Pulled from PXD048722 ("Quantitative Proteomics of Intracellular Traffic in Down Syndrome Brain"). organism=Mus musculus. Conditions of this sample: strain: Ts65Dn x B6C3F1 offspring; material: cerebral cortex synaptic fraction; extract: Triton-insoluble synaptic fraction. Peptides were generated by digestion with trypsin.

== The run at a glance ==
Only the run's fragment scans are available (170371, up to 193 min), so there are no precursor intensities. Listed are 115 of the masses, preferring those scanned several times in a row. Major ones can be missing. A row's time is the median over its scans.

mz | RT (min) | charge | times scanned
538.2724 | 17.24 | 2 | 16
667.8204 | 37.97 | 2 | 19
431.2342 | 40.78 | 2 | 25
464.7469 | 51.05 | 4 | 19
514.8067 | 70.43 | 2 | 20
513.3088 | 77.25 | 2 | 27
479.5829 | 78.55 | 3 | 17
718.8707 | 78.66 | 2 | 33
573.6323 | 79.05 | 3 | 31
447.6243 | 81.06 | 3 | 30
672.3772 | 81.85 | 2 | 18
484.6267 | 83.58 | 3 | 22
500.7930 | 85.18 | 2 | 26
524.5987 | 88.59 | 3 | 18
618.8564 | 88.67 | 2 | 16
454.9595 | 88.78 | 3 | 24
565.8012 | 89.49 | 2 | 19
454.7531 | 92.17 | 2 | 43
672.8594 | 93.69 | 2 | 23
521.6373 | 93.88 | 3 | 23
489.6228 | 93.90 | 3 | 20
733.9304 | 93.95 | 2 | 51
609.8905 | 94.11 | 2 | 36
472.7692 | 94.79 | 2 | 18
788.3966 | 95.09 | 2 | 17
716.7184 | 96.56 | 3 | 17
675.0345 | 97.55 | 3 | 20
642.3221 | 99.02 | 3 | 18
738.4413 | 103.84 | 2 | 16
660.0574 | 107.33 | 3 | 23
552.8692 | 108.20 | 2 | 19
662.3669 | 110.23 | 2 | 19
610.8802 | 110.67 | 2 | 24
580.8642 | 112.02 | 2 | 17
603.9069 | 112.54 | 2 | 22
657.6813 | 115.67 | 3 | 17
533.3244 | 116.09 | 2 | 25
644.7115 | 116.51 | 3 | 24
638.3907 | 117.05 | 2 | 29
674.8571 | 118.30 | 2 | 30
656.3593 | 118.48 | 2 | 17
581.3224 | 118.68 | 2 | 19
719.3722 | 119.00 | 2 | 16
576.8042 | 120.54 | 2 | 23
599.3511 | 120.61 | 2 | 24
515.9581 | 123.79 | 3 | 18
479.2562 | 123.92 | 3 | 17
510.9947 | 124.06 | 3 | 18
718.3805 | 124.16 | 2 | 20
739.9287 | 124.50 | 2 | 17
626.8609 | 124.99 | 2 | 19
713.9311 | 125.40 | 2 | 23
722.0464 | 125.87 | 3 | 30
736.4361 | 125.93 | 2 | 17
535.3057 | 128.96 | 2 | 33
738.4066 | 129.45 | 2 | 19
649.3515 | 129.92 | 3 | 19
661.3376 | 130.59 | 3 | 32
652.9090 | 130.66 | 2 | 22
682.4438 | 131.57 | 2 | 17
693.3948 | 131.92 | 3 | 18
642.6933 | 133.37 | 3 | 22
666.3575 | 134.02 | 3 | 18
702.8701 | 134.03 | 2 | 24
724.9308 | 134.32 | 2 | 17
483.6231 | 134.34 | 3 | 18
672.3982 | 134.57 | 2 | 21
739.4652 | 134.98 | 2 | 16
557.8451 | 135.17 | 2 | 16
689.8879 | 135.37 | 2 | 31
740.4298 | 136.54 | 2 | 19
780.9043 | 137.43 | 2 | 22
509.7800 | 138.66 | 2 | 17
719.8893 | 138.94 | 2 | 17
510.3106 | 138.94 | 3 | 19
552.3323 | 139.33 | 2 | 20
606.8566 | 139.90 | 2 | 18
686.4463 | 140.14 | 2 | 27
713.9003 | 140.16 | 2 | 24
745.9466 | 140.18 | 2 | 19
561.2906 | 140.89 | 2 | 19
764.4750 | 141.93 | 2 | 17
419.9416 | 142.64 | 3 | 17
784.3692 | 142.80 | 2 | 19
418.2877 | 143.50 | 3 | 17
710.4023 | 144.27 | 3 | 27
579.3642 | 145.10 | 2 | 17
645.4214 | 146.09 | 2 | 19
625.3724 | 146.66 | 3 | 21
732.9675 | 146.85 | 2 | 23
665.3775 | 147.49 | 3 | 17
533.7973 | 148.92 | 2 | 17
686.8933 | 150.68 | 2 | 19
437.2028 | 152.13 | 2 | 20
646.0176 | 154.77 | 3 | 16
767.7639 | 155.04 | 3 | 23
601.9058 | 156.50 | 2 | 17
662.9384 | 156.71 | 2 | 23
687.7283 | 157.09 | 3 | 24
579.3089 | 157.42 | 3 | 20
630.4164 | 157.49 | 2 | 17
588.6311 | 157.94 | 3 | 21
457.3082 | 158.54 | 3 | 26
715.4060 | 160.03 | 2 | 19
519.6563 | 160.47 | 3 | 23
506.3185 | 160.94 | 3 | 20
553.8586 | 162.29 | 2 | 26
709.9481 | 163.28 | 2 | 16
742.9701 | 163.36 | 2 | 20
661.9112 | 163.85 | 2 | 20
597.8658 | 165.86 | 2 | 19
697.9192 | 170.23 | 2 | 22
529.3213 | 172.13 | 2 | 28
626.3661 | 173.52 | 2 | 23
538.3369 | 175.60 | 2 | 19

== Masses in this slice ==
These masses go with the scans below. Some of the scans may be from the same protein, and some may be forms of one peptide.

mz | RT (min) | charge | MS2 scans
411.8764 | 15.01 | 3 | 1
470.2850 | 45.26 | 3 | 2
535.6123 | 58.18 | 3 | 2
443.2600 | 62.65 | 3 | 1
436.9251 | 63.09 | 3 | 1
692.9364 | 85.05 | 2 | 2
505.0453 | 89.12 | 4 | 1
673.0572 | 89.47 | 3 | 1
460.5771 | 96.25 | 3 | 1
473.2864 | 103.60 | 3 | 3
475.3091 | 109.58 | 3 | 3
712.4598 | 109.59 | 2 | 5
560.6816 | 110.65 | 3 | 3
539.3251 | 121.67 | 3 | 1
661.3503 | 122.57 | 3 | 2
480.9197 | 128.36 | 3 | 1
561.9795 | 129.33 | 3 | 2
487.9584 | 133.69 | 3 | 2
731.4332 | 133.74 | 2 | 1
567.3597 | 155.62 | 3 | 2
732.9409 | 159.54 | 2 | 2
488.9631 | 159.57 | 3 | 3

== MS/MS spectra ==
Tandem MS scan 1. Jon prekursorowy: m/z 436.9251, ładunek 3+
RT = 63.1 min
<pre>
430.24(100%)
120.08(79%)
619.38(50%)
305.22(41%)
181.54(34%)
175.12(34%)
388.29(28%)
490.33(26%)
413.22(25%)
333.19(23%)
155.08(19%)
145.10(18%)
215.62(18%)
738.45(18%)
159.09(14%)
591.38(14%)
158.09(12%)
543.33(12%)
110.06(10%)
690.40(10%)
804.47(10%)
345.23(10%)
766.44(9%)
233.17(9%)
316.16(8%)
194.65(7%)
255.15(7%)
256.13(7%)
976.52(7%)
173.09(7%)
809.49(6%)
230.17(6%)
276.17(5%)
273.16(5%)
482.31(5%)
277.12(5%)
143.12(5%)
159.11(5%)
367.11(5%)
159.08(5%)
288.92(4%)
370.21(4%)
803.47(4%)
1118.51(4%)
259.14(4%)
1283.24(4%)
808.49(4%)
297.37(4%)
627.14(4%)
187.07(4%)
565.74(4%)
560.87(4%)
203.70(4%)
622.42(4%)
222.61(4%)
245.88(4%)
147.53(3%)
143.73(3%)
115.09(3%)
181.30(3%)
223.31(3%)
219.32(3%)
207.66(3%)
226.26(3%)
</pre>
Match: K[TMTpro]GEFLPGTR (confidence 90%) / [TMTpro]-KGEFLPGTR (confidence 5%)
These differ only in where the modification sits.
From: RNA-binding protein Nova-2 (Nova2, A0A1W2P872)
Annotation (first sequence):
ion	m/z
F immonium	120.08
int PG	155.08
y1-NH3	158.09
int GT	159.08
y1	175.12
int GE	187.07
y4^2+	215.62
int PGT	256.13
y2-NH3	259.14
y2	276.17
int EF	277.12
intact tag	305.22
y3-NH3	316.16
y3	333.19
y4-NH3	413.22
y4	430.24
b2	490.33
y5	543.33
a3	591.38
b3	619.38
y6	690.40
a4	738.45
b4	766.44

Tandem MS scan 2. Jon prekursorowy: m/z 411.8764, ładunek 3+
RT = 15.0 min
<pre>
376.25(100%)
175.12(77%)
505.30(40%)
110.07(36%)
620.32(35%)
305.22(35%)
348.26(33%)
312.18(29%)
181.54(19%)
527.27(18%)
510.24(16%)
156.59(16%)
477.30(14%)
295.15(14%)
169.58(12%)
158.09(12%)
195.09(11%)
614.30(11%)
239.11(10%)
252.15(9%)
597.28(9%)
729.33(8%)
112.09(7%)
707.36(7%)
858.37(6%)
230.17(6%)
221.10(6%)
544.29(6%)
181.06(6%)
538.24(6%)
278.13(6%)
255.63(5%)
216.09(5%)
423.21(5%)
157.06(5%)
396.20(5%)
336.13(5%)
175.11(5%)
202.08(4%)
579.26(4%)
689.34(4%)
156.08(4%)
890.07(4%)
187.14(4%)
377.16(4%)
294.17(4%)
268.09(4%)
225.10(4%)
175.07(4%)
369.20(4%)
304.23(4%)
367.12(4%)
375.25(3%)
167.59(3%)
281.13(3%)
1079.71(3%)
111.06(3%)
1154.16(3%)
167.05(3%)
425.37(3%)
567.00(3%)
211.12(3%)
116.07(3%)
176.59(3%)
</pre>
Match: [TMTpro]-AEDSNTHR (confidence 99%)
From: Aspartate--tRNA ligase, cytoplasmic (Dars1, Q922B2)
Annotation:
ion	m/z
H immonium	110.07
R-NH3 immonium	112.09
y2^2+	156.59
y1-NH3	158.09
y1	175.12
int SN	202.08
int TH-CO	211.12
int TH-H2O	221.10
int TH	239.11
y4-NH3^2+	255.63
y2-H2O	294.17
y2-NH3	295.15
intact tag	305.22
y2	312.18
a1	348.26
b1	376.25
y3-NH3	396.20
a2	477.30
b2	505.30
y4-NH3	510.24
y4	527.27
y5-NH3	597.28
y5	614.30
b3	620.32
b4-H2O	689.34
b4	707.36
y6	729.33
y7	858.37

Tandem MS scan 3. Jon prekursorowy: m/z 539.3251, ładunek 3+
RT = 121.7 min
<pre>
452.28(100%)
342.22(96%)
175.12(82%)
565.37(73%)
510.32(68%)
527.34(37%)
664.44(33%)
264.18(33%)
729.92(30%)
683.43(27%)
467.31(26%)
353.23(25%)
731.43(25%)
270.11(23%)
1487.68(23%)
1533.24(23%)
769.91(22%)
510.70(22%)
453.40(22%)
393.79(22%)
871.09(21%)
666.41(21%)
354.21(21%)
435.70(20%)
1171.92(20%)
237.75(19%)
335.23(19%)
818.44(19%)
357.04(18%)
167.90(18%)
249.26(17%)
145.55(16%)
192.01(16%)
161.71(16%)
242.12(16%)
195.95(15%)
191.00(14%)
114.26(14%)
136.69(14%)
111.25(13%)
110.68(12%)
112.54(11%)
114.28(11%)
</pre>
Match: [TMTpro]-FLVGPDGVPVRR (confidence 99%)
From: Glutathione peroxidase 1 (Gpx1, P11352)
Annotation:
ion	m/z
y1	175.12
y4^2+	264.18
int GPD	270.11
y6^2+	342.22
int PVR	353.23
b1	452.28
y4-NH3	510.32
y4	527.34
b2	565.37
b3	664.44
y6-NH3	666.41
y6	683.43

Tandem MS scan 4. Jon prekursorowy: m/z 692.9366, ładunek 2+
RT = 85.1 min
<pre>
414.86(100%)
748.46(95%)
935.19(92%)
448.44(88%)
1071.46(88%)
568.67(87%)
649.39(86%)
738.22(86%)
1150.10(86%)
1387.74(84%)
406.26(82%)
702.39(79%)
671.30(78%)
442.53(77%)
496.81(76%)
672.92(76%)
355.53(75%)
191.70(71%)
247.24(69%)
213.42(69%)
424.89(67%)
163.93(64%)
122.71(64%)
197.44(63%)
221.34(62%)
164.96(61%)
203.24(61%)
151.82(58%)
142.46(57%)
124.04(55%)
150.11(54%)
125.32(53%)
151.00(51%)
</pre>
Match: no peptide assigned

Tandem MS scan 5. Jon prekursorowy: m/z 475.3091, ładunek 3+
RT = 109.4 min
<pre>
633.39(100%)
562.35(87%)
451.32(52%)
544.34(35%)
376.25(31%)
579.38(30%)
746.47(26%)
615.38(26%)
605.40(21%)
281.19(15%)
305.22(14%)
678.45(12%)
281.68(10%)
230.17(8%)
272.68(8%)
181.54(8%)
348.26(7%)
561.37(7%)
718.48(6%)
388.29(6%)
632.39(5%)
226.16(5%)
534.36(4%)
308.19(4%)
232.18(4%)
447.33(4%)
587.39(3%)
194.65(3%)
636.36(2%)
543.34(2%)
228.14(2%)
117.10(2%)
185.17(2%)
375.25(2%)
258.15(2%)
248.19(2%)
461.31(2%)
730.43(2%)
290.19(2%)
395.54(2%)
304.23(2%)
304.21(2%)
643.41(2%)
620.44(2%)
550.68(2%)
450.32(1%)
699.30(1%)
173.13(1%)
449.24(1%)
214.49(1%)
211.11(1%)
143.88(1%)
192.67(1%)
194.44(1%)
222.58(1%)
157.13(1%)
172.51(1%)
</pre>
Match: [TMTpro]-AVSAIVQK[TMTpro] (confidence 99%)
From: RNA-binding protein Nova-2 (Nova2, A0A1W2P872)
Annotation:
ion	m/z
y1^2+	226.16
int VQ	228.14
int VSA	258.15
y2-NH3^2+	281.68
y2^2+	290.19
intact tag	305.22
a1	348.26
b1	376.25
a2	447.33
y1	451.32
a3	534.36
b3-H2O	544.34
y2-H2O	561.37
b3	562.35
y2	579.38
a4	605.40
b4-H2O	615.38
b4	633.39
y3	678.45
a5	718.48
b5	746.47

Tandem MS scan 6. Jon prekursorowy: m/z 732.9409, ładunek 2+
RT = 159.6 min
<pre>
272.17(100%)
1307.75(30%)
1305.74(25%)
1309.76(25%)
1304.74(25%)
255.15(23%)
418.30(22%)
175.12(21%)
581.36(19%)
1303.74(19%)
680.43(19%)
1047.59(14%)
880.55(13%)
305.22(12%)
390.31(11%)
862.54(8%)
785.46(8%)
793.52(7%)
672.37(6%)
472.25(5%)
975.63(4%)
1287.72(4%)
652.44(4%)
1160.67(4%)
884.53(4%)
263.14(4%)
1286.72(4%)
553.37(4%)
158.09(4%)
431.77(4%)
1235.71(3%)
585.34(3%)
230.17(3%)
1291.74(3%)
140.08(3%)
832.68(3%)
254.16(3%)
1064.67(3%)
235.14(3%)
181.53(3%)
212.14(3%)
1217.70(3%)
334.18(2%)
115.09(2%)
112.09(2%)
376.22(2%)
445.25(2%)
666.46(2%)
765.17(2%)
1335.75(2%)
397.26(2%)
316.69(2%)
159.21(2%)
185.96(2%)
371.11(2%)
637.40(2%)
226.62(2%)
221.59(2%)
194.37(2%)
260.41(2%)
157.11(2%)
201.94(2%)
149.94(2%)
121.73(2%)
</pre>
Match: [TMTpro]-IYVISLAEPR (confidence 99%)
From: Aspartate--tRNA ligase, cytoplasmic (Dars1, Q922B2)
Annotation:
ion	m/z
R-NH3 immonium	112.09
y1-H2O	157.11
y1-NH3	158.09
y1	175.12
int YV-CO	235.14
y2-H2O	254.16
y2-NH3	255.15
int YV	263.14
y2	272.17
intact tag	305.22
int YVI	376.22
a1	390.31
b1	418.30
y4	472.25
a2	553.37
b2	581.36
y5	585.34
a3	652.44
y6	672.37
b3	680.43
y7	785.46
b4	793.52
b5-H2O	862.54
b5	880.55
y8	884.53
b6-H2O	975.63
y9	1047.59
b7	1064.67

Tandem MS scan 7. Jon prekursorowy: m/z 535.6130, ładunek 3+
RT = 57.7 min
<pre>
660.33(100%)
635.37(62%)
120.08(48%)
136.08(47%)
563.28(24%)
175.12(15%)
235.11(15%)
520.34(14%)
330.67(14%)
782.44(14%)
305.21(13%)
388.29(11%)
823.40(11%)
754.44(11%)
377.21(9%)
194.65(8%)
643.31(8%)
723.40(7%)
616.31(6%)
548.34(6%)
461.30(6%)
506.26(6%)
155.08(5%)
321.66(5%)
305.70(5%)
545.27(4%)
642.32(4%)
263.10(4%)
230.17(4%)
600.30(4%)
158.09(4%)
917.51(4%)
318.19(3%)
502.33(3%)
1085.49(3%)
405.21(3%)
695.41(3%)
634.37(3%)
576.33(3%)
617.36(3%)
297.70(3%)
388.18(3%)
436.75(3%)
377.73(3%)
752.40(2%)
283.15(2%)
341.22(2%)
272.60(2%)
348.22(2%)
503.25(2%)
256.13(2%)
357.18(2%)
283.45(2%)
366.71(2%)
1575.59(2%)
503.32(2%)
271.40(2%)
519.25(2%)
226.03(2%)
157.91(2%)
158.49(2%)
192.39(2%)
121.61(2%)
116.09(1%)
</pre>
Match: SK[TMTpro]DFYPGTTER (confidence 99%)
From: RNA-binding protein Nova-2 (Nova2, A0A1W2P872) (or a close relative)
Annotation:
ion	m/z
F immonium	120.08
Y immonium	136.08
int PG	155.08
y1-NH3	158.09
y1	175.12
int DF-CO	235.11
int PGT	256.13
int DF	263.10
intact tag	305.21
b3^2+	318.19
y6-H2O^2+	321.66
y6^2+	330.67
int PGTT	357.18
y3-NH3	388.18
y3	405.21
b2-H2O	502.33
b2-NH3	503.32
y4	506.26
b2	520.34
y5-H2O	545.27
int K[TMTpro]D	548.34
y5	563.28
b3-H2O	617.36
b3	635.37
y6-H2O	642.32
y6-NH3	643.31
y6	660.33
int K[TMTpro]DF	695.41
a4	754.44
b4	782.44
y7	823.40
y9	1085.49

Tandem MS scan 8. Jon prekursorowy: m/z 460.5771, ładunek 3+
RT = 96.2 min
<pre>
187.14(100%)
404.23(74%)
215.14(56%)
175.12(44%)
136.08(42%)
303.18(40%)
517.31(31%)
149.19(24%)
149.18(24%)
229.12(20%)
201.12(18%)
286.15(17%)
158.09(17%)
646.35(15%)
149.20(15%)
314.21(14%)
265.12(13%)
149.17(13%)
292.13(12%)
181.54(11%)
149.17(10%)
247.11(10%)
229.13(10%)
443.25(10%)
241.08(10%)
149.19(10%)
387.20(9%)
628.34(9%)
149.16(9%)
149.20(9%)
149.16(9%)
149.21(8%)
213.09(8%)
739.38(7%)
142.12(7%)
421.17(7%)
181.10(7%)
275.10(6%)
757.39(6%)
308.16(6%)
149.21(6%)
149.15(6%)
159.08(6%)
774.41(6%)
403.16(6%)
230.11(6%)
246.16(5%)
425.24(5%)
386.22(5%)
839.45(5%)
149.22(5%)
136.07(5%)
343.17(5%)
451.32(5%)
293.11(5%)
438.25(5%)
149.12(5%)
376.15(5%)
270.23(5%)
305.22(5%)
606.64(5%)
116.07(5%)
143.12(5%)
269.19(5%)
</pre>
Match: TLVEYQELTGAR (confidence 99%)
From: RNA-binding protein Nova-2 (Nova2, A0A1W2P872) (or a close relative)
Annotation:
ion	m/z
Y immonium	136.08
y1-NH3	158.09
int TG	159.08
y1	175.12
a2	187.14
int VE-CO	201.12
b2	215.14
int VE	229.12
y2-NH3	229.13
int TGA	230.11
y2	246.16
int EY-CO	265.12
int EY-H2O	275.10
y3-NH3	286.15
int YQ	292.13
int EY	293.11
y3	303.18
b3	314.21
y4-H2O	386.22
y4-NH3	387.20
int EYQ-H2O	403.16
y4	404.23
int EYQ	421.17
b4-H2O	425.24
b4	443.25
y5	517.31
y6-H2O	628.34
y6	646.35
y7-NH3	757.39
y7	774.41

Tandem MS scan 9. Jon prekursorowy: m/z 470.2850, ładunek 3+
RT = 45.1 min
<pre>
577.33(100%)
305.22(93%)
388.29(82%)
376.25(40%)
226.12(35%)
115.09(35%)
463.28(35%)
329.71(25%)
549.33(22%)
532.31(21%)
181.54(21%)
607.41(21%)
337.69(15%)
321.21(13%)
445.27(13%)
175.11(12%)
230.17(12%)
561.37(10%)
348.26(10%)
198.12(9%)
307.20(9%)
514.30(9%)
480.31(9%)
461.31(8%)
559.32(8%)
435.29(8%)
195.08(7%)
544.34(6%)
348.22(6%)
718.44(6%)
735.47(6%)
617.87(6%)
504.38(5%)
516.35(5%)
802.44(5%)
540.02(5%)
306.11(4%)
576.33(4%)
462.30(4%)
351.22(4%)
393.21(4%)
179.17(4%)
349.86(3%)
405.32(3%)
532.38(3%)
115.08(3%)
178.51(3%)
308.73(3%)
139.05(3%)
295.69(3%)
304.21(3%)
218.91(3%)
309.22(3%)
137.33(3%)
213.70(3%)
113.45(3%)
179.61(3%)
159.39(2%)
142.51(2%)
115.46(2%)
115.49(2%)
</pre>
Match: [TMTpro]-ASNPQK[TMTpro]VG (confidence 99%)
From: RNA-binding protein Nova-2 (Nova2, A0A1W2P872)
Annotation:
ion	m/z
y2	175.11
y3-NH3^2+	295.69
y3^2+	304.21
intact tag	305.22
a1	348.26
b1	376.25
a2	435.29
b2-H2O	445.27
b2	463.28
a3	549.33
b3-H2O	559.32
b3	577.33
y3	607.41
b6^2+	617.87
y4-NH3	718.44
y4	735.47
b5	802.44

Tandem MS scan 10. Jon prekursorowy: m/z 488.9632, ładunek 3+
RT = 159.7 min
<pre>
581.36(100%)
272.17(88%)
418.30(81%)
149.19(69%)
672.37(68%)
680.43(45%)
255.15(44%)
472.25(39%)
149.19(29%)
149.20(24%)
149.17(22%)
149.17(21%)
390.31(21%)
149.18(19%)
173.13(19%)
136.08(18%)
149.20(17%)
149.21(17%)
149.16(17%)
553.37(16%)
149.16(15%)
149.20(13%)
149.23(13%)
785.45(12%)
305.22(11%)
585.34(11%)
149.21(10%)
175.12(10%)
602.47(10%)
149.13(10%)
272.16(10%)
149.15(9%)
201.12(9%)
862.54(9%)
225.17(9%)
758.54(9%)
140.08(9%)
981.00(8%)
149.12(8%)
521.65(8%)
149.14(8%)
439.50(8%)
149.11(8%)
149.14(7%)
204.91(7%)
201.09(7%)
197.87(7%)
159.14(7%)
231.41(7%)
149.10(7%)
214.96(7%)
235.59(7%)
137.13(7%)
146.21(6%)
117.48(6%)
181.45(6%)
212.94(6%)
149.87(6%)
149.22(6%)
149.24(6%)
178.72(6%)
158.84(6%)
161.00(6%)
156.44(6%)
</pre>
Same neutral mass as scan 6, in a different charge state and at about the same time. The peaks in common include scan 6's b2, b3, y1, y2, y4, y5, y6 and y7.
Match: [TMTpro]-IYVISLAEPR (confidence 99%)
From: Aspartate--tRNA ligase, cytoplasmic (Dars1, Q922B2)
Annotation:
ion	m/z
Y immonium	136.08
int IS-CO	173.13
y1	175.12
int AE	201.09
int IS	201.12
y2-NH3	255.15
int SLA	272.16
y2	272.17
intact tag	305.22
a1	390.31
b1	418.30
y4	472.25
a2	553.37
b2	581.36
y5	585.34
y6	672.37
b3	680.43
y7	785.45
b5-H2O	862.54

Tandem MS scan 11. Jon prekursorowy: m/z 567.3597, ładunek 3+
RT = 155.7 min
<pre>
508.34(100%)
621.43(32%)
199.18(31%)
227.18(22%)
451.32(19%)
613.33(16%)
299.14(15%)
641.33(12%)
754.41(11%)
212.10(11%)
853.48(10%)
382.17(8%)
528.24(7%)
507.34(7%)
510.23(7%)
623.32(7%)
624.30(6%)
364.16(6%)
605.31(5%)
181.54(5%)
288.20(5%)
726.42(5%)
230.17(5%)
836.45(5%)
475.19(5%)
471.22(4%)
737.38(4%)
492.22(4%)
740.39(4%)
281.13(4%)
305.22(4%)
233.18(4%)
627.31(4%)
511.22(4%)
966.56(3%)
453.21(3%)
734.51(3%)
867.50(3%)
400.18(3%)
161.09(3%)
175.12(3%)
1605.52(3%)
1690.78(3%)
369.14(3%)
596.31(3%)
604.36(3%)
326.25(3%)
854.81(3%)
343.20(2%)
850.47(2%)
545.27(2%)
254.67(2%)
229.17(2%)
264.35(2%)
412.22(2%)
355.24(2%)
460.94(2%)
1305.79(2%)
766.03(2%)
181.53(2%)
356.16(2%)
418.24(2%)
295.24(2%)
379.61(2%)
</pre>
Match: IIVPNSTAGLIIGK[TMTpro] (confidence 70%) / LIVPNSTAGLIIGK[TMTpro] (confidence 30%)
Leucine and isoleucine cannot be told apart here.
From: RNA-binding protein Nova-2 (Nova2, A0A1W2P872) (or a close relative)
Annotation (first sequence):
ion	m/z
a2	199.18
int PN	212.10
b2	227.18
y2^2+	254.67
int PNS-H2O	281.13
int PNS	299.14
intact tag	305.22
b3	326.25
int TAGL	343.20
int AGLI	355.24
int PNST	400.18
y1	451.32
int PNSTA	471.22
y2	508.34
int PNSTAG	528.24
y3	621.43
y4	734.51
b9-NH3	836.45
b9	853.48
b10	966.56

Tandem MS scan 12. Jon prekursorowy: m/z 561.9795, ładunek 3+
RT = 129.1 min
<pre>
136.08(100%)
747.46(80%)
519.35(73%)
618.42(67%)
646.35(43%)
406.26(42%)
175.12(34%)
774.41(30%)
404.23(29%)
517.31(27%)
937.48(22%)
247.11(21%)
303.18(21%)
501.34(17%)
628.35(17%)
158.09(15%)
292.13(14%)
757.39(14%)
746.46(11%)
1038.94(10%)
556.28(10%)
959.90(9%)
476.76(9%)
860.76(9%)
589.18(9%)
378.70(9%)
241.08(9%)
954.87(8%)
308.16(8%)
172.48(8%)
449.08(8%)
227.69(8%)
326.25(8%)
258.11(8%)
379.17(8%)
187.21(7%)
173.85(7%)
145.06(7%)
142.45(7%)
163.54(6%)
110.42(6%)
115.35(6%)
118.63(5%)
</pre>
Compared with scan 8, this peptide measures about 304.21 Da heavier. Shared peaks include scan 8's y1, y3, y4, y5, y6 and y7. Shifted by that mass: that scan's b2 to 519.35, b3 to 618.42, b4 to 747.46.
Match: [TMTpro]-TLVEYQELTGAR (confidence 99%)
From: RNA-binding protein Nova-2 (Nova2, A0A1W2P872) (or a close relative)
Annotation:
ion	m/z
Y immonium	136.08
y1-NH3	158.09
y1	175.12
int QE	258.11
int YQ	292.13
y3	303.18
y7-H2O^2+	378.70
y4	404.23
b1	406.26
b2-H2O	501.34
y5	517.31
b2	519.35
b3	618.42
y6-H2O	628.35
y6	646.35
b4	747.46
y7-NH3	757.39
y7	774.41
y8	937.48

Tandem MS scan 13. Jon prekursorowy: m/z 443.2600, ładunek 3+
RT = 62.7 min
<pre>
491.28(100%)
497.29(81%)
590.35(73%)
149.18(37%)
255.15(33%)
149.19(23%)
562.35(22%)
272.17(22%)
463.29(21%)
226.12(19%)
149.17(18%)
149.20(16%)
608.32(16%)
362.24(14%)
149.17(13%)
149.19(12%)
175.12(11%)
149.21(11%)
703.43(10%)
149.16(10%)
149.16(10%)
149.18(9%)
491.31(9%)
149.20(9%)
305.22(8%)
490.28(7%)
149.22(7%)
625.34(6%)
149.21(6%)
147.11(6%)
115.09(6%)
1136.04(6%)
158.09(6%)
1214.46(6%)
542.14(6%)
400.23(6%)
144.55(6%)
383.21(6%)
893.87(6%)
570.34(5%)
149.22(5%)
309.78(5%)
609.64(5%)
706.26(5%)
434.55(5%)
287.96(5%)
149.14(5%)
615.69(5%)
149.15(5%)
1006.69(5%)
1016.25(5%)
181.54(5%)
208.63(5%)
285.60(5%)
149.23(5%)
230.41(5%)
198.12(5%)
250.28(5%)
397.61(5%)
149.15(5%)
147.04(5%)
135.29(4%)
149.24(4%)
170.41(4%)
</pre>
Match: [TMTpro]-GEVLQPQPR (confidence 99%)
From: Catechol O-methyltransferase domain-containing protein 1 (Comtd1, Q8BIG7)
Annotation:
ion	m/z
y1-NH3	158.09
y1	175.12
int QP-CO	198.12
int QP	226.12
y2-NH3	255.15
y2	272.17
intact tag	305.22
b1	362.24
y3-NH3	383.21
y3	400.23
a2	463.29
b2	491.28
y4	497.29
a3	562.35
b3	590.35
y5-NH3	608.32
y5	625.34
b4	703.43

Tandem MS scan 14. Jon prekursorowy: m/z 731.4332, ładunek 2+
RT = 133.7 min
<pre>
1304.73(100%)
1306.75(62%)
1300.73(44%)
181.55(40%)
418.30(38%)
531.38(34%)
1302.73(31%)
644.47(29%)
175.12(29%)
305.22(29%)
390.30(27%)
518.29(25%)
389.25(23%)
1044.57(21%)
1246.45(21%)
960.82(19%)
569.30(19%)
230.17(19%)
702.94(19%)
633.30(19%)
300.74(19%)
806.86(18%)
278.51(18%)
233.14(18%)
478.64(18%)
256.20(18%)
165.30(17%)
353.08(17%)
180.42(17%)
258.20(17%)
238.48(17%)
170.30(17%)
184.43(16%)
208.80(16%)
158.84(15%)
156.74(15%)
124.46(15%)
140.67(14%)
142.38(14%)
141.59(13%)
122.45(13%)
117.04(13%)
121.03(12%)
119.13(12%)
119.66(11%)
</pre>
Match: [TMTpro]-ILIGNEELTR (confidence 99%)
From: THO complex subunit 1 (Thoc1, Q8R3N6)
Annotation:
ion	m/z
y1	175.12
intact tag	305.22
y3	389.25
a1	390.30
b1	418.30
y4	518.29
b2	531.38
b3	644.47
y9	1044.57

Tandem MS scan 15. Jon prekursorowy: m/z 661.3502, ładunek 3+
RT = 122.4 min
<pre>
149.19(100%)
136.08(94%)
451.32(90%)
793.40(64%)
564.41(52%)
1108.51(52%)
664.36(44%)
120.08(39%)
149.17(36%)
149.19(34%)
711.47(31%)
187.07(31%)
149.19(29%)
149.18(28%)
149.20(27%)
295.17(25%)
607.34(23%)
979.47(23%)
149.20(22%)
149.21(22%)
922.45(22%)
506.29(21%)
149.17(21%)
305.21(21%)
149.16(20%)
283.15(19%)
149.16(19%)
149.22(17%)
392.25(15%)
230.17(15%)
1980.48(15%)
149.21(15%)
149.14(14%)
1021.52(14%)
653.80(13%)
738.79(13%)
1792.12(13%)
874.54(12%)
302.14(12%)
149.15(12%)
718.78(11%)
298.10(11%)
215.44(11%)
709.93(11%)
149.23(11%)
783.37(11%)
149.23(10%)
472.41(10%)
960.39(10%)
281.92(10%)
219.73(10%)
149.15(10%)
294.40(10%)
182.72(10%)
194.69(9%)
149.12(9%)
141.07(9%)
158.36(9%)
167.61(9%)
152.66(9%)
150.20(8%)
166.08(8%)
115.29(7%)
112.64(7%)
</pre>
Match: [TMTpro]-SNTGEEGEYFLK[TMTpro] (confidence 99%)
From: RNA-binding protein Nova-2 (Nova2, A0A1W2P872)
Annotation:
ion	m/z
F immonium	120.08
Y immonium	136.08
int GE	187.07
intact tag	305.21
b1	392.25
y1	451.32
b2	506.29
y2	564.41
b3	607.34
b4	664.36
y3	711.47
b5	793.40
y4	874.54
b6	922.45
b7	979.47
b8	1108.51

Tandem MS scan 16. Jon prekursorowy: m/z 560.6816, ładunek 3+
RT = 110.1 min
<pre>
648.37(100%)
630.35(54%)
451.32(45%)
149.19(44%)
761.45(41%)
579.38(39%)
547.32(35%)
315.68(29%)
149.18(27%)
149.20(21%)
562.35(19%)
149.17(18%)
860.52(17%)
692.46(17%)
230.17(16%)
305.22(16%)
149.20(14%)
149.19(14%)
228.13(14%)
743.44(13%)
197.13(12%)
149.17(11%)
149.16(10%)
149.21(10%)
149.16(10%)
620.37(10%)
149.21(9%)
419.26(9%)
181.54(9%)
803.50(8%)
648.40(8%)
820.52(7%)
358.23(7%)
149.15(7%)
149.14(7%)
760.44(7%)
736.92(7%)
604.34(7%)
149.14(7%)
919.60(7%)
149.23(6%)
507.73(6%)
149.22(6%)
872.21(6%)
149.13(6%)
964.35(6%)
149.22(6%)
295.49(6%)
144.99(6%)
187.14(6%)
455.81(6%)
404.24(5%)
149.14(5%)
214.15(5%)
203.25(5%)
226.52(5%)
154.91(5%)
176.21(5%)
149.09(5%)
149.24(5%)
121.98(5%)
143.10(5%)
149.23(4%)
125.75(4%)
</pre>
Match: [TMTpro]-GGQTIVQLQK[TMTpro] (confidence 99%)
From: RNA-binding protein Nova-2 (Nova2, A0A1W2P872) (or a close relative)
Annotation:
ion	m/z
int VQ	228.13
intact tag	305.22
b2	419.26
y1	451.32
b3	547.32
y2-NH3	562.35
y2	579.38
a4	620.37
b4-H2O	630.35
b4	648.37
y3	692.46
b5-H2O	743.44
b5	761.45
y4-NH3	803.50
y4	820.52
b6	860.52
y5	919.60

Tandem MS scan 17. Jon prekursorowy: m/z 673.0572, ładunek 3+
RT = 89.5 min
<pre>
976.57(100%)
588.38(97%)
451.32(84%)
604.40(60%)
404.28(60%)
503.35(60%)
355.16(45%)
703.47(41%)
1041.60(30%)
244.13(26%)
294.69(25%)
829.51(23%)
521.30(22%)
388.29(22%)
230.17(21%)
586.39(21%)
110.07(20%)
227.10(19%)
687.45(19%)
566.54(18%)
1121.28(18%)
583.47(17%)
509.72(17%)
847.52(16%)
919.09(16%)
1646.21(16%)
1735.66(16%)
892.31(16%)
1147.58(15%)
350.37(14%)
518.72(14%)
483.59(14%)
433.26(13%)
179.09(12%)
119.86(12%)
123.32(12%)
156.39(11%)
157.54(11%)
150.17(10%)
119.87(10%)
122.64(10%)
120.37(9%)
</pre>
Match: [TMTpro]-VVTVSGEPEQVHK[TMTpro] (confidence 99%)
From: RNA-binding protein Nova-2 (Nova2, A0A1W2P872)
Annotation:
ion	m/z
H immonium	110.07
int EP	227.10
int VSG	244.13
y2^2+	294.69
int PEQ	355.16
b1	404.28
y1	451.32
b2	503.35
y6^2+	521.30
b3-H2O	586.39
y2	588.38
b3	604.40
y3	687.45
b4	703.47
b6-H2O	829.51
b6	847.52
b7	976.57
y6	1041.60

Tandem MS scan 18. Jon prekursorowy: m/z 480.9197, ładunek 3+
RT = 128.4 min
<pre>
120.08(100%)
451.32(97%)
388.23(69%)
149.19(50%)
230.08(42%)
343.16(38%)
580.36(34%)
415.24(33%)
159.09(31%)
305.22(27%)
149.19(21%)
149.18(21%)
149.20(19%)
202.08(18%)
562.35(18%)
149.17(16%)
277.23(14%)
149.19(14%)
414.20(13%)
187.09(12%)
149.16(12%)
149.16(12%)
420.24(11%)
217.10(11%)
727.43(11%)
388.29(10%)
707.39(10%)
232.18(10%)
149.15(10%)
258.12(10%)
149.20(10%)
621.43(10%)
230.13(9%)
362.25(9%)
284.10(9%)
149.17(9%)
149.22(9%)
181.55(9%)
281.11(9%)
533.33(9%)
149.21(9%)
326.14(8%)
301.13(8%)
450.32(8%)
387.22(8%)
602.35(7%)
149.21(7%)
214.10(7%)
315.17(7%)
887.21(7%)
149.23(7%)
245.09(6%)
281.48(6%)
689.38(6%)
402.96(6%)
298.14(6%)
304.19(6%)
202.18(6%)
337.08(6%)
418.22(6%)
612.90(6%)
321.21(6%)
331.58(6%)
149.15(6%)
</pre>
Match: NDIAWNFEK[TMTpro] (confidence 99%)
From: Glutathione peroxidase 1 (Gpx1, P11352)
Annotation:
ion	m/z
F immonium	120.08
W immonium	159.09
a2	202.08
b2	230.08
intact tag	305.22
a3	315.17
b3-NH3	326.14
b3	343.16
b4	414.20
y1	451.32
y2-H2O	562.35
y2	580.36
y3	727.43

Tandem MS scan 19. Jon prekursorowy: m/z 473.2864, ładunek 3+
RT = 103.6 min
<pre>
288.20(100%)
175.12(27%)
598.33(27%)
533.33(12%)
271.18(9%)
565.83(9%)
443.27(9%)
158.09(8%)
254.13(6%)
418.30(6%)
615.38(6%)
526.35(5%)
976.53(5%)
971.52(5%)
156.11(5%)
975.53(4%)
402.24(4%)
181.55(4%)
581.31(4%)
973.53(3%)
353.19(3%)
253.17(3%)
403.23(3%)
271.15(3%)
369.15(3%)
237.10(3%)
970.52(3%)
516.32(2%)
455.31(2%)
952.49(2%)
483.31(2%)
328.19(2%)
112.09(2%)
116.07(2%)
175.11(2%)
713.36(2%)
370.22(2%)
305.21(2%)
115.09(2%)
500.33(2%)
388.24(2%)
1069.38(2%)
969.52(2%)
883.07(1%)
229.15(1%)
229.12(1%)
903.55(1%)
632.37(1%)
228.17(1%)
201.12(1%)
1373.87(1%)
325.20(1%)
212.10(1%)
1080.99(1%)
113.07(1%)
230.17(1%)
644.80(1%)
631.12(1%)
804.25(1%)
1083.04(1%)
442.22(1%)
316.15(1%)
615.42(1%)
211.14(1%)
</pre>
Match: [TMTpro]-LDNRVIDLR (confidence 99%)
From: Aspartate--tRNA ligase, cytoplasmic (Dars1, Q922B2)
Annotation:
ion	m/z
R-NH3 immonium	112.09
y1-NH3	158.09
y1	175.12
int ID-CO	201.12
int ID	229.12
int NR	271.15
y2-NH3	271.18
y2	288.20
intact tag	305.21
int VID	328.19
int NRV	370.22
b4^2+	402.24
y3	403.23
b1	418.30
y7^2+	443.27
int NRVI	483.31
y4	516.32
b2	533.33
b7^2+	565.83
y5	615.38

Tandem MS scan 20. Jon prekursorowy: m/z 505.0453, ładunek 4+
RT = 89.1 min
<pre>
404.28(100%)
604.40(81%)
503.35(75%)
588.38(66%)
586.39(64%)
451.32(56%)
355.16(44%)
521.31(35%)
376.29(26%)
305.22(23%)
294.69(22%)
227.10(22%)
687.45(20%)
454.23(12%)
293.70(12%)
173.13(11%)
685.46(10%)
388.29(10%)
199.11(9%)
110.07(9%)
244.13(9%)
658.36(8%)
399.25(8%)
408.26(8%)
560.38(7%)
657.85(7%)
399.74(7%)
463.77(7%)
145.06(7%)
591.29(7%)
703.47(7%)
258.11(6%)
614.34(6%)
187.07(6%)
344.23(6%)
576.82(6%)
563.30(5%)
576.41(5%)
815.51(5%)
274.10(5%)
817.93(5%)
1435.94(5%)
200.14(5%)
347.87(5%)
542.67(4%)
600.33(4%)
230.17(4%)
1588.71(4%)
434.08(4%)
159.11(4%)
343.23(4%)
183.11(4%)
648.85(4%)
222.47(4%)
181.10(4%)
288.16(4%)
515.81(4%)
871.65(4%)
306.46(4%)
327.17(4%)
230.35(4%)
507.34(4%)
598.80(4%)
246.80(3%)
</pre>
The same neutral mass as scan 17, at another charge and at about the same time. Recurring here: that scan's b2, b3, b4, y1, y2, y2^2+, y3 and y6^2+.
Match: [TMTpro]-VVTVSGEPEQVHK[TMTpro] (confidence 99%)
From: RNA-binding protein Nova-2 (Nova2, A0A1W2P872)
Annotation:
ion	m/z
H immonium	110.07
int SG	145.06
int GE	187.07
int EP-CO	199.11
int EP	227.10
int VSG	244.13
int EQ	258.11
int SGE	274.10
int TVS	288.16
y2^2+	294.69
intact tag	305.22
y3^2+	344.23
y6^3+	347.87
int PEQ	355.16
a1	376.29
y4-NH3^2+	399.74
b1	404.28
y4^2+	408.26
y1	451.32
int PEQV	454.23
y5-H2O^2+	463.77
b2	503.35
y6^2+	521.31
a3	576.41
y7-H2O^2+	576.82
b3-H2O	586.39
y2	588.38
int PEQVH	591.29
b3	604.40
y8^2+	614.34
y9-H2O^2+	648.85
y9^2+	657.85
y9^2+ isotope	658.36
b4-H2O	685.46
y3	687.45
b4	703.47
y4	815.51

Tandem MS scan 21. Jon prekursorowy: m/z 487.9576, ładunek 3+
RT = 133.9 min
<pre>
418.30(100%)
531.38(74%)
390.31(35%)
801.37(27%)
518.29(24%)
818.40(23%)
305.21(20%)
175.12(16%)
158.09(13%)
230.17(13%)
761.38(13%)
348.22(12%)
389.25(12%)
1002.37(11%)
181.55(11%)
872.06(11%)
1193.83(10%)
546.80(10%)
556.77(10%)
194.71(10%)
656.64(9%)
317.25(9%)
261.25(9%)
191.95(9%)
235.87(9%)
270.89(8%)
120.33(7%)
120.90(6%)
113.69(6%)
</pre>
Same neutral mass as scan 14, in a different charge state and at about the same time. Recurring here: that scan's b1, b2, y1, y3 and y4.
Match: [TMTpro]-ILIGNEELTR (confidence 99%)
From: THO complex subunit 1 (Thoc1, Q8R3N6)
Annotation:
ion	m/z
y1-NH3	158.09
y1	175.12
intact tag	305.21
y3	389.25
a1	390.31
b1	418.30
y4	518.29
b2	531.38
y6	761.38
y7-NH3	801.37
y7	818.40

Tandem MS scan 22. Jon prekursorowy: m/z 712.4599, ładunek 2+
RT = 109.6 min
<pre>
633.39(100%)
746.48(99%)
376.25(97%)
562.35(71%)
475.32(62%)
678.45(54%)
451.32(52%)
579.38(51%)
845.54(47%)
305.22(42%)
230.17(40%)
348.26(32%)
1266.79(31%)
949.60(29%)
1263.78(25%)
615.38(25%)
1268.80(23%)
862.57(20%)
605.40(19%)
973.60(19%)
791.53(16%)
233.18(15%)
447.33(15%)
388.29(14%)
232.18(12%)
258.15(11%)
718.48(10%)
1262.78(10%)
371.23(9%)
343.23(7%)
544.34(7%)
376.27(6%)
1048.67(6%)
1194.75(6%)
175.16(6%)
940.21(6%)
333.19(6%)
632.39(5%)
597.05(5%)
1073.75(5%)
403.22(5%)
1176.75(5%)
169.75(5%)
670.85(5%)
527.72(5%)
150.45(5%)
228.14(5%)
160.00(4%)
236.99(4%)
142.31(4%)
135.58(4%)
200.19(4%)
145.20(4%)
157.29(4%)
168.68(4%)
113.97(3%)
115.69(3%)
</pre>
Same neutral mass as scan 5, in a different charge state and at about the same time. The peaks in common include that scan's b1, b3, b4, b5, y1, y2 and y3.
Match: [TMTpro]-AVSAIVQK[TMTpro] (confidence 99%)
From: RNA-binding protein Nova-2 (Nova2, A0A1W2P872)
Annotation:
ion	m/z
int VQ	228.14
int VSA	258.15
intact tag	305.22
a1	348.26
int VSAI	371.23
b1	376.25
a2	447.33
y1	451.32
b2	475.32
b3-H2O	544.34
b3	562.35
y2	579.38
a4	605.40
b4-H2O	615.38
b4	633.39
y3	678.45
a5	718.48
b5	746.48
y4	791.53
b6	845.54
y5	862.57
y6	949.60
b7	973.60
y7	1048.67

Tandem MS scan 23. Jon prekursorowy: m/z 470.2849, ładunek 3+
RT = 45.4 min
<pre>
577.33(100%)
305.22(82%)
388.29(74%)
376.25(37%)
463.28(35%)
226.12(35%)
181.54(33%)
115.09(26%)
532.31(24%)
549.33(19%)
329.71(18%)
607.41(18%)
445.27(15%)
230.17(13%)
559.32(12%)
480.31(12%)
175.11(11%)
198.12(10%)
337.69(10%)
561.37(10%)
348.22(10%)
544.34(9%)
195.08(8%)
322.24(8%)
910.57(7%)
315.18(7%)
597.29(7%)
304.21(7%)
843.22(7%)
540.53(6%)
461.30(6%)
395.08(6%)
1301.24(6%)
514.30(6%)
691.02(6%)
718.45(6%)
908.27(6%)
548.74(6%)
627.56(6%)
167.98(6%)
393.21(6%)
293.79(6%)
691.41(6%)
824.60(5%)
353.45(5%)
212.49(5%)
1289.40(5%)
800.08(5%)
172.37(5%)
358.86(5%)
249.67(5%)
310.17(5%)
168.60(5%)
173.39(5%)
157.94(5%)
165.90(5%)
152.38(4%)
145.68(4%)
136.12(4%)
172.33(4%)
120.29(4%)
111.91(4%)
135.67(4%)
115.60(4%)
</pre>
The same precursor as scan 9 and at about the same time. Recurring here: that scan's b1, b2, b3, y2, y3 and y3^2+.
Match: [TMTpro]-ASNPQK[TMTpro]VG (confidence 95%)
From: RNA-binding protein Nova-2 (Nova2, A0A1W2P872)
Annotation:
ion	m/z
y2	175.11
y3^2+	304.21
intact tag	305.22
b1	376.25
b2-H2O	445.27
b2	463.28
a3	549.33
b3-H2O	559.32
b3	577.33
y3	607.41
y4-NH3	718.45

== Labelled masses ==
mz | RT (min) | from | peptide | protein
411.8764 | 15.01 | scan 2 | [TMTpro]-AEDSNTHR | Dars1
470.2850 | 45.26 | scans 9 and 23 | [TMTpro]-ASNPQK[TMTpro]VG | Nova2
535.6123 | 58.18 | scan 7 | SK[TMTpro]DFYPGTTER | Nova2 (or a close relative)
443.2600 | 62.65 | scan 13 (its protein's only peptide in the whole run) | [TMTpro]-GEVLQPQPR | Comtd1 (rests on one peptide)
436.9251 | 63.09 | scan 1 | K[TMTpro]GEFLPGTR (site uncertain) | Nova2
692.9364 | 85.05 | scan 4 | not assigned | -
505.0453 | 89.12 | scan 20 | [TMTpro]-VVTVSGEPEQVHK[TMTpro] | Nova2
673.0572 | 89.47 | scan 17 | [TMTpro]-VVTVSGEPEQVHK[TMTpro] | Nova2
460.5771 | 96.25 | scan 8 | TLVEYQELTGAR | Nova2 (or a close relative)
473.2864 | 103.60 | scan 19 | [TMTpro]-LDNRVIDLR | Dars1
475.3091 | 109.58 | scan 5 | [TMTpro]-AVSAIVQK[TMTpro] | Nova2
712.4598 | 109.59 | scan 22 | [TMTpro]-AVSAIVQK[TMTpro] | Nova2
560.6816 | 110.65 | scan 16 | [TMTpro]-GGQTIVQLQK[TMTpro] | Nova2 (or a close relative)
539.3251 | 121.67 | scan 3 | [TMTpro]-FLVGPDGVPVRR | Gpx1
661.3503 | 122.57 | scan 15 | [TMTpro]-SNTGEEGEYFLK[TMTpro] | Nova2
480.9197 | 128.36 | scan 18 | NDIAWNFEK[TMTpro] | Gpx1
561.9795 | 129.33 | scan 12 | [TMTpro]-TLVEYQELTGAR | Nova2 (or a close relative)
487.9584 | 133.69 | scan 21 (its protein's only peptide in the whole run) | [TMTpro]-ILIGNEELTR | Thoc1 (rests on one peptide)
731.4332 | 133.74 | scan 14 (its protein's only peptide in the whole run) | [TMTpro]-ILIGNEELTR | Thoc1 (rests on one peptide)
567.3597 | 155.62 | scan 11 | IIVPNSTAGLIIGK[TMTpro] (I or L uncertain) | Nova2 (or a close relative)
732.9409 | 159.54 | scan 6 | [TMTpro]-IYVISLAEPR | Dars1
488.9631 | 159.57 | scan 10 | [TMTpro]-IYVISLAEPR | Dars1

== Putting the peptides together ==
- Scans 1, 5, 7, 8, 9, 11, 12, 15, 16, 17, 20, 22 and 23: 9 peptides of RNA-binding protein Nova-2 (Nova2, A0A1W2P872). These scans cover residues 25-36, 51-60, 71-81, 135-148, 179-199, 428-439, 445-453 and 485-492 of its 492 residues. 4 of the peptides could also come from a close relative.
- Scans 2, 6, 10 and 19: 3 peptides of Aspartate--tRNA ligase, cytoplasmic (Dars1, Q922B2). These scans cover residues 142-151, 180-188 and 274-281 of its 501 residues.
- Scans 3 and 18: 2 peptides of Glutathione peroxidase 1 (Gpx1, P11352). These scans cover residues 156-176 of its 201 residues.